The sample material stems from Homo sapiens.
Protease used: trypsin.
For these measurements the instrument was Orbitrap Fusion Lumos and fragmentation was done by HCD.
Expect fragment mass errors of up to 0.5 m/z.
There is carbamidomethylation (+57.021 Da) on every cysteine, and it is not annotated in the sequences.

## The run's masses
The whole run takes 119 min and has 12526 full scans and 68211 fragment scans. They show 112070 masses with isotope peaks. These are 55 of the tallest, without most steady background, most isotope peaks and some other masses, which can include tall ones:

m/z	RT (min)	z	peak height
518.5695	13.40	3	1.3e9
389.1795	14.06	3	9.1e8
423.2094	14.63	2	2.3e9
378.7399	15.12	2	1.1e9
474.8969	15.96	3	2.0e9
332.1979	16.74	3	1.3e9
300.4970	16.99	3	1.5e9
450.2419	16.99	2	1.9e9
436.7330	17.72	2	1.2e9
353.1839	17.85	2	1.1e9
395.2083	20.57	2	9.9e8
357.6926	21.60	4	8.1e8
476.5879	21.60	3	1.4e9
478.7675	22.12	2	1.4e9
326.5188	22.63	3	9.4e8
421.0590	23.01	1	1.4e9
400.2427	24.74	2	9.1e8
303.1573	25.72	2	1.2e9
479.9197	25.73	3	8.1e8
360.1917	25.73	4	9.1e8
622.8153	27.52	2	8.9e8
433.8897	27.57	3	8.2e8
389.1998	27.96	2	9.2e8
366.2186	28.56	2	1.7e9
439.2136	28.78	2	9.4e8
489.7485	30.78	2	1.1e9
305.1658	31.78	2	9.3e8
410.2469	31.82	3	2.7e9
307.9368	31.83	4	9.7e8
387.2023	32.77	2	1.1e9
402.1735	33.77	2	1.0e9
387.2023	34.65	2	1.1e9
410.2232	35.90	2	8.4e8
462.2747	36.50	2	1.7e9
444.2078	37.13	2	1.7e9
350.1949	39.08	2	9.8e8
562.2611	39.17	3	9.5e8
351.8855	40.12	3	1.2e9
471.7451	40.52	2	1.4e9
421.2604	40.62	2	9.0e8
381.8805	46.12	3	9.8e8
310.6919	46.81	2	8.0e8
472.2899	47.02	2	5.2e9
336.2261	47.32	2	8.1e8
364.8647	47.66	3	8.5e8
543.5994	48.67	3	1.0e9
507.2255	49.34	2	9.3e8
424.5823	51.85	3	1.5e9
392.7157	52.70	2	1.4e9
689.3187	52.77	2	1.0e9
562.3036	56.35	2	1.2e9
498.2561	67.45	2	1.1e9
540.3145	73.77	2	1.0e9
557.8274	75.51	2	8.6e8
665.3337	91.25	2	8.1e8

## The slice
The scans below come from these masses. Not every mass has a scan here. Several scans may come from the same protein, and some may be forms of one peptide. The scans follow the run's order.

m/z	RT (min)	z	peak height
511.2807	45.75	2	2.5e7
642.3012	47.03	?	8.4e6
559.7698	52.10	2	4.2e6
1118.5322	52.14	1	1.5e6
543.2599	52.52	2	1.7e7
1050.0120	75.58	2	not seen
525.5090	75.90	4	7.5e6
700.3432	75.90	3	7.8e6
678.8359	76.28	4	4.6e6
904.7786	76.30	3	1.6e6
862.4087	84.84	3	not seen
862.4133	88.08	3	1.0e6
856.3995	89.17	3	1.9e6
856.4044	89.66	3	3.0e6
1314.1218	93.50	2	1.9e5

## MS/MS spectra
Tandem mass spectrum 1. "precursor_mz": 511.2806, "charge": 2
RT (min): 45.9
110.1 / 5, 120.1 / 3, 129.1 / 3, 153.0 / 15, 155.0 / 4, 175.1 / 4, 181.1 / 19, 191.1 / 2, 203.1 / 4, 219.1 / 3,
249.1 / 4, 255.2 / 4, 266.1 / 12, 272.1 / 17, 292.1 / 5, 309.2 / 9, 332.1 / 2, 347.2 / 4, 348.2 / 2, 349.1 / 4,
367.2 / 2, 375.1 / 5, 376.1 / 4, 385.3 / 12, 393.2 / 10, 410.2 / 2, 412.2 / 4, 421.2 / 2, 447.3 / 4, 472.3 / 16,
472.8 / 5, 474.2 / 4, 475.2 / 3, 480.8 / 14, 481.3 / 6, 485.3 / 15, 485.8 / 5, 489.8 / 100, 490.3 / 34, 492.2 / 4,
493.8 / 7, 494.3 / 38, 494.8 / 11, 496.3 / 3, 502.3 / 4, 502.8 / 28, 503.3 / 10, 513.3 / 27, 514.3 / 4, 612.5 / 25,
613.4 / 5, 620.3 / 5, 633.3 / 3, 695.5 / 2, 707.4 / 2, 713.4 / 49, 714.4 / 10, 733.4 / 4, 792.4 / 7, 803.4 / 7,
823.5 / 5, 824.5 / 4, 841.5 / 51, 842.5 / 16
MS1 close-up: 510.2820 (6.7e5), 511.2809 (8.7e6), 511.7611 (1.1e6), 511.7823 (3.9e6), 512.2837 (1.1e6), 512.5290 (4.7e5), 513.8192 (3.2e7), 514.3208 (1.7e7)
Shortlist:
1. (+43.01)-HQTVQLPR, very likely, 85%
Fragment annotation: {"110.1": "imm. H", "153.0": "a1+", "175.1": "y1+", "181.1": "b1+", "272.1": "y2+", "292.1": "b2-NH3+", "309.2": "b2+", "367.2": "y3-H2O+", "385.3": "y3+", "393.2": "b3-NH3+", "410.2": "b3+", "421.2": "y7++", "481.3": "a4+", "492.2": "b4-NH3+", "496.3": "y4-NH3+", "502.3": "prec-H2O++", "513.3": "y4+", "514.3": "y4+ 13C", "612.5": "y5+", "613.4": "y5+ 13C", "620.3": "b5-NH3+", "695.5": "y6-H2O+", "713.4": "y6+", "714.4": "y6+ 13C", "733.4": "b6-NH3+", "823.5": "y7-H2O+", "841.5": "y7+", "842.5": "y7+ 13C"}

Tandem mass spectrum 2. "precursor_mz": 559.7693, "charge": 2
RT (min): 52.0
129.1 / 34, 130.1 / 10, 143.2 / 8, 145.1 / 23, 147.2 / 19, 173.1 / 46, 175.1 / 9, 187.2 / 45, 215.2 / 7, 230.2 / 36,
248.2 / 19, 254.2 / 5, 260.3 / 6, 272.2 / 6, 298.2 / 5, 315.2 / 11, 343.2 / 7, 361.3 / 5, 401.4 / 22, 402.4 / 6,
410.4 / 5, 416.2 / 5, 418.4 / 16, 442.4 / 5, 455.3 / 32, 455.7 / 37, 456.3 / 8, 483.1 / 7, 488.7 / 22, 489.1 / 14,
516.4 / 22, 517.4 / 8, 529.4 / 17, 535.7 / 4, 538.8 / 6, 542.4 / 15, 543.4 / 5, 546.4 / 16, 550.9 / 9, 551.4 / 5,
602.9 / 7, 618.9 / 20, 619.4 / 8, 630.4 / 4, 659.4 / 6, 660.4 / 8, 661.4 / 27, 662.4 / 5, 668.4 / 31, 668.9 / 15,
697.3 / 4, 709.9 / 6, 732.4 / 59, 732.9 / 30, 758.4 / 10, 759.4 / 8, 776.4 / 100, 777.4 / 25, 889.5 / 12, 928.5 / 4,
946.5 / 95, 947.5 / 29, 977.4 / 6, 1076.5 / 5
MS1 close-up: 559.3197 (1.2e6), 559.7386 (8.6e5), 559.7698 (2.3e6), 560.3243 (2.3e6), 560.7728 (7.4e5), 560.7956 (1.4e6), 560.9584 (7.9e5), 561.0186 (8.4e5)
Shortlist:
1. (+43.01)-EGLDDQGLTK, very likely, 90%
Fragment annotation: {"129.1": "y1-H2O+", "145.1": "a1+", "147.2": "y1+", "173.1": "b1+", "230.2": "b2+", "248.2": "y2+", "315.2": "a3+", "343.2": "b3+", "361.3": "y3+", "401.4": "y4-NH3+", "402.4": "y4-NH3+ 13C", "418.4": "y4+", "529.4": "y5-NH3+", "546.4": "y5+", "550.9": "prec-H2O++", "661.4": "y6+", "662.4": "y6+ 13C", "758.4": "b7+ or y7-H2O+", "776.4": "y7+", "777.4": "y7+ 13C", "889.5": "y8+", "928.5": "y9-H2O+", "946.5": "y9+", "947.5": "y9+ 13C"}

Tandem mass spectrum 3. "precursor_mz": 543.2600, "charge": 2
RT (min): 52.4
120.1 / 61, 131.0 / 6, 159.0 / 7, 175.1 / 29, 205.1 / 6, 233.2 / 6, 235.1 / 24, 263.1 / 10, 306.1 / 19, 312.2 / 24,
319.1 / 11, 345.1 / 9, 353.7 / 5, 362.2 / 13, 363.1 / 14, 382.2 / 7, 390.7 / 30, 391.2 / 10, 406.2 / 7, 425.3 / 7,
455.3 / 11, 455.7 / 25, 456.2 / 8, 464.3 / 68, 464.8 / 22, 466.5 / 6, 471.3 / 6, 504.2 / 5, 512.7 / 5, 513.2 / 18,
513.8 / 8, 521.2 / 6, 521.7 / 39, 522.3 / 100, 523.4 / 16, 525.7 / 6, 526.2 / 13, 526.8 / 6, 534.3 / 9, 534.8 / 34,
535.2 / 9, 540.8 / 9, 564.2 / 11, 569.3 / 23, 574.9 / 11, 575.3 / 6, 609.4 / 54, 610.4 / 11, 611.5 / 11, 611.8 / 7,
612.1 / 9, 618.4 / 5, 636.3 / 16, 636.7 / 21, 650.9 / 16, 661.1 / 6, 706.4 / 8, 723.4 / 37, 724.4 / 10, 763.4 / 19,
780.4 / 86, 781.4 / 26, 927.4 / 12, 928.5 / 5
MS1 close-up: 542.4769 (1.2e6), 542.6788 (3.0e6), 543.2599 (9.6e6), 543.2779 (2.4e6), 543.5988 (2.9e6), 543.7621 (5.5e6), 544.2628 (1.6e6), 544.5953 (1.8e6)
Shortlist:
1. (+43.01)-DFGNSPLHR, very likely, 85%
Fragment annotation: {"120.1": "imm. F", "131.0": "a1+", "159.0": "b1+", "175.1": "y1+", "306.1": "b2+", "312.2": "y2+", "345.1": "b3-H2O+", "362.2": "y6++", "363.1": "b3+", "390.7": "y7++", "425.3": "y3+", "464.3": "y8++", "504.2": "y4-H2O+", "522.3": "y4+", "523.4": "y4+ 13C", "534.3": "prec-H2O++", "564.2": "b5+", "609.4": "y5+", "610.4": "y5+ 13C", "661.1": "b6+", "706.4": "y6-NH3+", "723.4": "y6+", "724.4": "y6+ 13C", "763.4": "y7-NH3+", "780.4": "y7+", "781.4": "y7+ 13C", "927.4": "y8+", "928.5": "y8+ 13C"}

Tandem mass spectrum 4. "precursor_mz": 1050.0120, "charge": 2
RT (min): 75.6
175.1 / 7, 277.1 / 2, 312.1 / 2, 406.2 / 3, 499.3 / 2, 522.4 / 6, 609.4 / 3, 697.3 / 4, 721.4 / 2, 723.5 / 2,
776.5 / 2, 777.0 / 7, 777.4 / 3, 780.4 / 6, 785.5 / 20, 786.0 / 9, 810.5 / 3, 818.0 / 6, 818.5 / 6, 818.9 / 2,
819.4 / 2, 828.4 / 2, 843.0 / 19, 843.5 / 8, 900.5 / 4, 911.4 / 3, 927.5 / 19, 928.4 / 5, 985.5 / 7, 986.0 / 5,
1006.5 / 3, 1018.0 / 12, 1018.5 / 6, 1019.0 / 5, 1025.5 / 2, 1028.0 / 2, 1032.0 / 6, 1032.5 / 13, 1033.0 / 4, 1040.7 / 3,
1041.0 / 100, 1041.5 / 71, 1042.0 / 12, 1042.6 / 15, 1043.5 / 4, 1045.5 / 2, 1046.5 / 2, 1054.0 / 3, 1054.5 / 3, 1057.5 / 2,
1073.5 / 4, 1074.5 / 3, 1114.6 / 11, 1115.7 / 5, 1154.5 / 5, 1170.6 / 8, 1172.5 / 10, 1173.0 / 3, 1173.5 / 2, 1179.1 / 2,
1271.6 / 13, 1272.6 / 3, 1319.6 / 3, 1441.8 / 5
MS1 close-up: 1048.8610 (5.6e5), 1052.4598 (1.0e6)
Compared with scan 3, this peptide measures about 1013.50 Da heavier. The peaks in common include that scan's y1+, y2+, y4+, y5+, y6+, y7+ and y8+. Moved by the same mass: that scan's b1+ to 1172.5 (b11+ here), b2+ to 1319.6 (b12+ here).
Shortlist:
1. EGLDDQGLTKDFGNSPLHR, near certain, 99%
Fragment annotation: {"175.1": "y1+", "312.1": "y2+", "522.4": "y4+", "609.4": "y5+", "697.3": "b7-H2O+", "721.4": "y13++", "723.5": "y6+", "780.4": "y7+", "785.5": "y14++", "810.5": "b8-H2O+", "828.4": "b8+", "843.0": "y15++", "900.5": "y16++", "911.4": "b9-H2O+", "927.5": "y8+", "928.4": "y8+ 13C", "985.5": "y18++", "1025.5": "y9-NH3+", "1041.0": "prec-H2O++", "1057.5": "b10+", "1154.5": "b11-H2O+", "1170.6": "y10+", "1172.5": "b11+", "1271.6": "y11+", "1272.6": "y11+ 13C", "1319.6": "b12+", "1441.8": "y13+"}

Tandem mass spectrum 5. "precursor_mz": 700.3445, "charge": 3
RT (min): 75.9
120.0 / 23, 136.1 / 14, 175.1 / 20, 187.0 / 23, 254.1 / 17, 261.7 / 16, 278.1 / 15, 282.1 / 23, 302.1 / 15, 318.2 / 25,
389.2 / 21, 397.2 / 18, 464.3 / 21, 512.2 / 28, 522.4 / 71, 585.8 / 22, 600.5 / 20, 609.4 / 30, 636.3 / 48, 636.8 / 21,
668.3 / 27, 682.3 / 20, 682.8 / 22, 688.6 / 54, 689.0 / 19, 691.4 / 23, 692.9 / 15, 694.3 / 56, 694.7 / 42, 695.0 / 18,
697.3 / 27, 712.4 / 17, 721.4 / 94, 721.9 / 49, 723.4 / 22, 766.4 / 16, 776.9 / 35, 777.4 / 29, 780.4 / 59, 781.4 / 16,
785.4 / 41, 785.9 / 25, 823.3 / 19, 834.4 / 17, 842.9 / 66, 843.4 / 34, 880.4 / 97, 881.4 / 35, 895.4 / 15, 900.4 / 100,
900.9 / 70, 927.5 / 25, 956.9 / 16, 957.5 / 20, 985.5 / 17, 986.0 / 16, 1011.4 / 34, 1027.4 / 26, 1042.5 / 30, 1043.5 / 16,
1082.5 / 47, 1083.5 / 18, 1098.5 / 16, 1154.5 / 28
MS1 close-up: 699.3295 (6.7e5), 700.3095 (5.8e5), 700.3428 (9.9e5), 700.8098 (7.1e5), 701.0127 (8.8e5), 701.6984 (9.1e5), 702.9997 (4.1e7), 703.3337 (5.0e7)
Same neutral mass as scan 4, at another charge and at about the same time. Shared peaks include scan 4's y6+, y7+, y8+, y13++, y14++, y15++, y16++ and y18++.
Shortlist:
1. EGLDDQGLTKDFGNSPLHR, near certain, 99%
Fragment annotation: {"120.0": "imm. F", "175.1": "y1+", "187.0": "b2+", "261.7": "y4++", "282.1": "b3-H2O+", "397.2": "b4-H2O+", "464.3": "y8++", "512.2": "b5-H2O+", "522.4": "y4+", "585.8": "y10++", "609.4": "y5+", "636.3": "y11++", "689.0": "b13++", "692.9": "y12++", "694.3": "prec-H2O+++", "697.3": "b7-H2O+", "721.4": "y13++", "723.4": "y6+", "780.4": "y7+", "781.4": "y7+ 13C", "785.4": "y14++", "842.9": "y15++", "900.4": "y16++", "927.5": "y8+", "957.5": "y17++", "985.5": "y18++", "1042.5": "y9+", "1043.5": "y9+ 13C"}

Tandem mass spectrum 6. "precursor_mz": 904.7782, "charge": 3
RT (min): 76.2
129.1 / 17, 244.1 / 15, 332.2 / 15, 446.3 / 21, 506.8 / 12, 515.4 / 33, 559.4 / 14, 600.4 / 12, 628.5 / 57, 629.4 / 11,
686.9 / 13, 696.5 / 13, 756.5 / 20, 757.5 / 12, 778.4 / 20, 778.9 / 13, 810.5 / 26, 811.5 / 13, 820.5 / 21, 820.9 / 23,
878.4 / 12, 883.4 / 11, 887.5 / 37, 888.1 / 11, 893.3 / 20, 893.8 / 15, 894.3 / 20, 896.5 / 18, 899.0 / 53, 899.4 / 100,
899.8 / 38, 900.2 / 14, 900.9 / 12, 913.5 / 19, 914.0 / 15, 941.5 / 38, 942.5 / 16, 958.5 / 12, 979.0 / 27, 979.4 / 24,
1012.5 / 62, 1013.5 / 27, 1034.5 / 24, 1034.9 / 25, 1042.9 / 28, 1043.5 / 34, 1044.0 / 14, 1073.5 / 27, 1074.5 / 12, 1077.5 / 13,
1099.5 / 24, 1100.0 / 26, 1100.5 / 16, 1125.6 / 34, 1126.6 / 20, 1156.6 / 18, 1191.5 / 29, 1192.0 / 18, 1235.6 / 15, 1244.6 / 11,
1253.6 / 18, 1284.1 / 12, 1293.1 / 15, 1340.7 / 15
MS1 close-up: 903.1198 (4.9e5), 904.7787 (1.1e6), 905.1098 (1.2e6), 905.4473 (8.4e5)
Shortlist:
1. KDSALIQMADGNQSQLAMNHLNGQK, near certain, 99%
Fragment annotation: {"129.1": "y1-H2O+", "244.1": "b2+", "332.2": "y3+", "446.3": "y4+", "506.8": "y9++", "515.4": "b5+", "559.4": "y5+", "600.4": "a6+", "628.5": "b6+", "629.4": "b6+ 13C", "686.9": "b13++", "696.5": "y6+", "756.5": "b7+", "757.5": "b7+ 13C", "810.5": "y7+", "811.5": "y7+ 13C", "820.5": "y15++", "887.5": "b8+", "899.0": "prec-H2O+++", "913.5": "y17++", "941.5": "y8+", "942.5": "y8+ 13C", "958.5": "b9+", "979.0": "y18++", "1012.5": "y9+", "1013.5": "y9+ 13C", "1043.5": "y19++", "1073.5": "b10+", "1074.5": "b10+ 13C", "1077.5": "b20++", "1099.5": "y20++", "1125.6": "y10+", "1126.6": "y10+ 13C", "1191.5": "y22++ or b22++", "1235.6": "y23++ or y11-H2O+", "1244.6": "b12+", "1253.6": "y11+", "1340.7": "y12+"}

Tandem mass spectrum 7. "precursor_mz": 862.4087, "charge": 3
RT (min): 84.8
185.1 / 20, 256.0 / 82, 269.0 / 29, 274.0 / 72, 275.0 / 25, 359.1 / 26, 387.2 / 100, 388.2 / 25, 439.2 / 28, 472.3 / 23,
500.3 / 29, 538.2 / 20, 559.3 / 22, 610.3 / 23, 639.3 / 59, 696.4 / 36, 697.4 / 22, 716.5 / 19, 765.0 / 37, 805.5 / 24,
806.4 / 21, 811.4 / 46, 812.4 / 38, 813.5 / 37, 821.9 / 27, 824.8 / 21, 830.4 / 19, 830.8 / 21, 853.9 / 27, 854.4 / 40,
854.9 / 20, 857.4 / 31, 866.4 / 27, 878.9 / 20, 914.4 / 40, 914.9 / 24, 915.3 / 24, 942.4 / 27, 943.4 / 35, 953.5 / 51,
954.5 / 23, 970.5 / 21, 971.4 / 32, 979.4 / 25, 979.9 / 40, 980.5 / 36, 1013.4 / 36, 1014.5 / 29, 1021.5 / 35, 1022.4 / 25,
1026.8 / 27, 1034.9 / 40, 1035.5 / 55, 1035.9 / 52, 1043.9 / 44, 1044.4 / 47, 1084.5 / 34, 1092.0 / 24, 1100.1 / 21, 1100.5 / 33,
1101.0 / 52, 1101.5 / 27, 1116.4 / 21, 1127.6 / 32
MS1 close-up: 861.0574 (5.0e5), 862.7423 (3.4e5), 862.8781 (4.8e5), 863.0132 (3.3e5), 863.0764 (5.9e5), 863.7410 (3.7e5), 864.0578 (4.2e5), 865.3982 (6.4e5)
Compared with scan 6, this peptide measures about 127.11 Da lighter. Shared peaks include that scan's y5+, y6+ and y19++.
Shortlist:
1. DSALIQMADGNQSQLAMN(+0.98)HLNGQK, toss-up, 55%
2. DSALIQMADGNQSQLAMNHLN(+0.98)GQK, toss-up, 40%
The peaks do not settle the modification site.
Fragment annotation for the leading candidate: {"185.1": "b2-H2O+", "274.0": "b3+", "359.1": "a4+", "387.2": "b4+", "388.2": "b4+ 13C", "500.3": "b5+", "559.3": "y5+", "610.3": "b6-H2O+", "696.4": "y6+", "811.4": "y7+", "830.4": "b8+", "878.9": "y16++ or b17-H2O++", "914.4": "y17++", "942.4": "y8+", "970.5": "y18-H2O++", "979.9": "y18++", "1013.4": "y9+", "1014.5": "y9+ 13C", "1043.9": "y19++", "1100.1": "y20++", "1116.4": "b11+", "1127.6": "b21++"}

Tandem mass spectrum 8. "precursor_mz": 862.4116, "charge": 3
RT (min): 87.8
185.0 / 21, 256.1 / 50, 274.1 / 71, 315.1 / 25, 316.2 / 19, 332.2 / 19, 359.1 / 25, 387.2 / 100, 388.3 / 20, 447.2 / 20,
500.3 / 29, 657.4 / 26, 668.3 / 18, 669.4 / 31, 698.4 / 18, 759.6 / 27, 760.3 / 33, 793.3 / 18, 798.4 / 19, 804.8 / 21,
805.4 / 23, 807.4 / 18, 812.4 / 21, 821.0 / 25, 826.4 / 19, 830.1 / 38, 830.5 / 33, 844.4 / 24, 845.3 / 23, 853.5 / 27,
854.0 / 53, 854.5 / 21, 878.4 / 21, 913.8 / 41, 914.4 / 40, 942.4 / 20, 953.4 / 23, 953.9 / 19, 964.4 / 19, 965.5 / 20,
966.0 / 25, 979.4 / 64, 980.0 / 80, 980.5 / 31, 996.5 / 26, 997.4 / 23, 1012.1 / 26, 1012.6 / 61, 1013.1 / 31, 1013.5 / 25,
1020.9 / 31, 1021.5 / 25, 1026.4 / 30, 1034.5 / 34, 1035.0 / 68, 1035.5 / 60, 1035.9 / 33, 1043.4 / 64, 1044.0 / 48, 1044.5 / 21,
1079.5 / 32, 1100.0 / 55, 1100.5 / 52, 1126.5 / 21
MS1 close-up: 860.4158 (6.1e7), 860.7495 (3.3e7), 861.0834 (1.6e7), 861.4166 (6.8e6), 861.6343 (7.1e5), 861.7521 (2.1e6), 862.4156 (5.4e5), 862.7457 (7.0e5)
Relative to scan 6, the neutral mass is about 127.10 Da lighter. Shared peaks include that scan's y3+, y17++, y18++, y19++ and y20++. Shifted by that mass: scan 6's y11+ to 1126.5 (y10+ here).
Shortlist:
1. DSALIQMADGNQSQLAMNHLN(+0.98)GQK, very likely, 95%
Fragment annotation: {"185.0": "b2-H2O+", "256.1": "b3-H2O+", "274.1": "b3+", "332.2": "y3+", "359.1": "a4+", "387.2": "b4+", "388.3": "b4+ 13C", "447.2": "y4+", "500.3": "b5+", "657.4": "b13-H2O++", "793.3": "y7-H2O+", "821.0": "y15++", "830.5": "b8+", "878.4": "y16++", "913.8": "y17++", "942.4": "y8+", "979.4": "y18++", "996.5": "y9-NH3+", "1043.4": "y19++", "1100.0": "y20++", "1126.5": "y10+"}

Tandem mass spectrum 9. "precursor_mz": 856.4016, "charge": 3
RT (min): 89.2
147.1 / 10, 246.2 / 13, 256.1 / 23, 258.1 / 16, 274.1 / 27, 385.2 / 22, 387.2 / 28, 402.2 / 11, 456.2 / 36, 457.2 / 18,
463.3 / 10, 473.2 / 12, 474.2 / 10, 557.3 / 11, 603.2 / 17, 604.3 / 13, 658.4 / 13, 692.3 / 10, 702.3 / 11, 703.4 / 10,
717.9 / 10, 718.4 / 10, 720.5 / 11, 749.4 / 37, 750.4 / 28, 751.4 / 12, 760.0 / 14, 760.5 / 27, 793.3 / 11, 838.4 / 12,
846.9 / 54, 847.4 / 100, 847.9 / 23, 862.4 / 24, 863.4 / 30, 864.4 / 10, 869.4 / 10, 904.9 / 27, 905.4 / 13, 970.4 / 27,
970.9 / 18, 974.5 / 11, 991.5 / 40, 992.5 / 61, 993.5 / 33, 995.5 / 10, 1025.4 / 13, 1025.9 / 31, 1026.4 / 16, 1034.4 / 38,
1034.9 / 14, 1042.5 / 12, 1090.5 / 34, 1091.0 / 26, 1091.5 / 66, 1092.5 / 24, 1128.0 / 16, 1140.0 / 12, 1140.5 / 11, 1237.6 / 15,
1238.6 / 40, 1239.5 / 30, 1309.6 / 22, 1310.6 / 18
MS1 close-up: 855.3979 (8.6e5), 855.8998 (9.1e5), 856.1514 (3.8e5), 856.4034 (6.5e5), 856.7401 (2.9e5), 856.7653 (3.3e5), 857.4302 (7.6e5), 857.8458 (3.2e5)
Shortlist:
1. DSALIQMADGNQSQLAMNHLN(-17.03)GQK, long shot, 15%
2. DSALIQMADGNQSQLAMN(-17.03)HLNGQK, long shot, 15%
3. DSALIQMADGNQSQLAMNHLNGQ(-17.03)K, long shot, 5%
The peaks do not settle the modification site.
Fragment annotation for the leading candidate: {"147.1": "y1+", "246.2": "a3+", "256.1": "b3-H2O+", "258.1": "y2-NH3+", "274.1": "b3+", "387.2": "b4+", "793.3": "y7+", "869.4": "y16++", "904.9": "y17++", "970.4": "y18++", "974.5": "a10+", "995.5": "y9+", "1034.4": "y19++", "1090.5": "y10-H2O+", "1091.5": "y20++"}

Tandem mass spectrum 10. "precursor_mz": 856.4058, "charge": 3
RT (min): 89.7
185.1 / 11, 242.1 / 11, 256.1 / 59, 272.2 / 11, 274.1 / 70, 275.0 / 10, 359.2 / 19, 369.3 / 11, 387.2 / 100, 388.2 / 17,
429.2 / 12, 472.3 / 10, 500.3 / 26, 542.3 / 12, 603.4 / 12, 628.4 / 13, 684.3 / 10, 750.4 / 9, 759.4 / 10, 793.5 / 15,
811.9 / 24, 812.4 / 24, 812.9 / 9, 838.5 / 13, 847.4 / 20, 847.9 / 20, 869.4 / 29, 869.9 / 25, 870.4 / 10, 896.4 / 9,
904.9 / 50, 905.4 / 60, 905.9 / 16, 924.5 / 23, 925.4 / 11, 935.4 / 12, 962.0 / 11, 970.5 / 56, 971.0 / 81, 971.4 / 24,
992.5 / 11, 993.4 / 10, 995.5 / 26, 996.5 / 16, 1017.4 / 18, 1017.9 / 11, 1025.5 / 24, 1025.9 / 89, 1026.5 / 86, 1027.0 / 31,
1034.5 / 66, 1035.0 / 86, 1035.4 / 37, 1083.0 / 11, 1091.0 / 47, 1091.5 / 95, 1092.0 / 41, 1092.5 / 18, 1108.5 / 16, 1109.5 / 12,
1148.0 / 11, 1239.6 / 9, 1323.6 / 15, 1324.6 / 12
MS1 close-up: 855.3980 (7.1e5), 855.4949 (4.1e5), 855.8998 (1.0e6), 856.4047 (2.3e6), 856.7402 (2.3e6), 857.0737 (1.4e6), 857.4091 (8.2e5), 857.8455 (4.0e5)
Relative to scan 8, this peptide measures about 18.02 Da lighter. Shared peaks include that scan's b3+, b4+ and b5+. Moved by the same mass, divided by the ion's charge: scan 8's y4+ to 429.2, y8+ to 924.5, y10+ to 1108.5, y15++ to 811.9, y16++ to 869.4.
Shortlist:
1. DSALIQMADGNQSQLAMNHLN(-17.03)GQK, toss-up, 55%
2. DSALIQMADGNQSQLAMNHLNGQ(-17.03)K, long shot, 15%
3. DSALIQMADGNQSQLAMN(-17.03)HLNGQK, long shot, 5%
The peaks do not settle the modification site.
Fragment annotation for the leading candidate: {"185.1": "b2-H2O+", "256.1": "b3-H2O+", "274.1": "b3+", "359.2": "a4+", "369.3": "b4-H2O+", "387.2": "b4+", "388.2": "b4+ 13C", "429.2": "y4+", "472.3": "a5+", "500.3": "b5+", "542.3": "y5+", "628.4": "b6+", "759.4": "b7+", "793.5": "y7+", "811.9": "y15++", "869.4": "y16++", "904.9": "y17++", "924.5": "y8+", "925.4": "y8+ 13C", "970.5": "y18++", "995.5": "y9+", "996.5": "y9+ 13C", "1025.5": "y19-H2O++", "1034.5": "y19++", "1091.5": "y20++", "1108.5": "y10+", "1109.5": "y10+ 13C", "1148.0": "y21++", "1323.6": "y12+", "1324.6": "y12+ 13C"}

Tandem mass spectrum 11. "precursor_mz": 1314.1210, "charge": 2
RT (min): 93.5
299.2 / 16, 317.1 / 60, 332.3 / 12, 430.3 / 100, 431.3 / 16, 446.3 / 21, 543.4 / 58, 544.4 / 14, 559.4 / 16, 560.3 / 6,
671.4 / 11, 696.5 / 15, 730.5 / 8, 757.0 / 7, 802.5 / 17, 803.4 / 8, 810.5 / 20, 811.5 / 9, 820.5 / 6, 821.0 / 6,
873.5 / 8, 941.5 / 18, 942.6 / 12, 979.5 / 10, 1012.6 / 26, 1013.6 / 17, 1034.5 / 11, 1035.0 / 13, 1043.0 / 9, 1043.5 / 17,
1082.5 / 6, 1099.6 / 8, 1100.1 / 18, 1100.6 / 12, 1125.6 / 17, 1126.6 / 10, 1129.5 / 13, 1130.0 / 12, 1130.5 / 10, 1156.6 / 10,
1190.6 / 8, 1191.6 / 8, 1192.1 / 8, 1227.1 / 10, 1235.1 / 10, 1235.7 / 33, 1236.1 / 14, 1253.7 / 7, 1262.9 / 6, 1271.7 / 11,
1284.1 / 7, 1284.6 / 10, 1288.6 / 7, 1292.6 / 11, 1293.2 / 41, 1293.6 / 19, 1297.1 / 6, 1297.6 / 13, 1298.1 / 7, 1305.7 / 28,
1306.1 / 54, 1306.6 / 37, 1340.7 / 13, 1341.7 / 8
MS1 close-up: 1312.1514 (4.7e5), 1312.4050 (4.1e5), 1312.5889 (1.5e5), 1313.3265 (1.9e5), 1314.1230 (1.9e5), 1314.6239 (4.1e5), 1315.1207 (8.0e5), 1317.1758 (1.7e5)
Relative to scan 8, this peptide measures about 42.01 Da heavier. Recurring here: scan 8's y3+, y15++, y19++ and y20++.
Shortlist:
1. (+43.01)-DSALIQMADGNQSQLAMNHLNGQK, very likely, 90%
Fragment annotation: {"299.2": "b3-H2O+", "317.1": "b3+", "332.3": "y3+", "430.3": "b4+", "431.3": "b4+ 13C", "446.3": "y4+", "543.4": "b5+", "544.4": "b5+ 13C", "559.4": "y5+", "560.3": "y5+ 13C", "671.4": "b6+", "696.5": "y6+", "802.5": "b7+", "803.4": "b7+ 13C", "810.5": "y7+", "811.5": "y7+ 13C", "820.5": "y15++", "873.5": "b8+", "941.5": "y8+", "942.6": "y8+ 13C", "1012.6": "y9+", "1013.6": "y9+ 13C", "1043.0": "y19++", "1099.6": "y20++", "1125.6": "y10+", "1126.6": "y10+ 13C", "1235.1": "y23++", "1253.7": "y11+", "1340.7": "y12+", "1341.7": "y12+ 13C"}

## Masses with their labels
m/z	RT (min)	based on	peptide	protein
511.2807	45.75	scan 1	(+43.01)-HQTVQLPR	PTBP2
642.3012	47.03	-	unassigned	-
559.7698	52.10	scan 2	(+43.01)-EGLDDQGLTK	PTBP2
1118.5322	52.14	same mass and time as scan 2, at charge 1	(+43.01)-EGLDDQGLTK	PTBP2
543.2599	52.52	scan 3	(+43.01)-DFGNSPLHR	PTBP2
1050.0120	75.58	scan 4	EGLDDQGLTKDFGNSPLHR	PTBP2
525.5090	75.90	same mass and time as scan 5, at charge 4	EGLDDQGLTKDFGNSPLHR	PTBP2
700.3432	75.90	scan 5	EGLDDQGLTKDFGNSPLHR	PTBP2
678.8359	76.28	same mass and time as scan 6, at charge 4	KDSALIQMADGNQSQLAMNHLNGQK	PTBP2
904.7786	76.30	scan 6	KDSALIQMADGNQSQLAMNHLNGQK	PTBP2
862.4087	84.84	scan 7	DSALIQMADGNQSQLAMN(+0.98)HLNGQK (site uncertain)	PTBP2
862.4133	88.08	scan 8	DSALIQMADGNQSQLAMNHLN(+0.98)GQK	PTBP2
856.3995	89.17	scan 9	DSALIQMADGNQSQLAMNHLN(-17.03)GQK (only a guess)	PTBP2, if the peptide is right
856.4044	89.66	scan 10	DSALIQMADGNQSQLAMNHLN(-17.03)GQK (uncertain)	PTBP2, if the peptide is right
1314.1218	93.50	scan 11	(+43.01)-DSALIQMADGNQSQLAMNHLNGQK	PTBP2

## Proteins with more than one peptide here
- Scans 1, 2, 3, 4, 5, 6, 7, 8 and 11: 6 peptides of Polypyrimidine tract-binding protein 2 (PTBP2, Q9UKA9). These scans cover residues 375-399 and 412-438 of its 531 residues. Scans 9 and 10 may belong here too.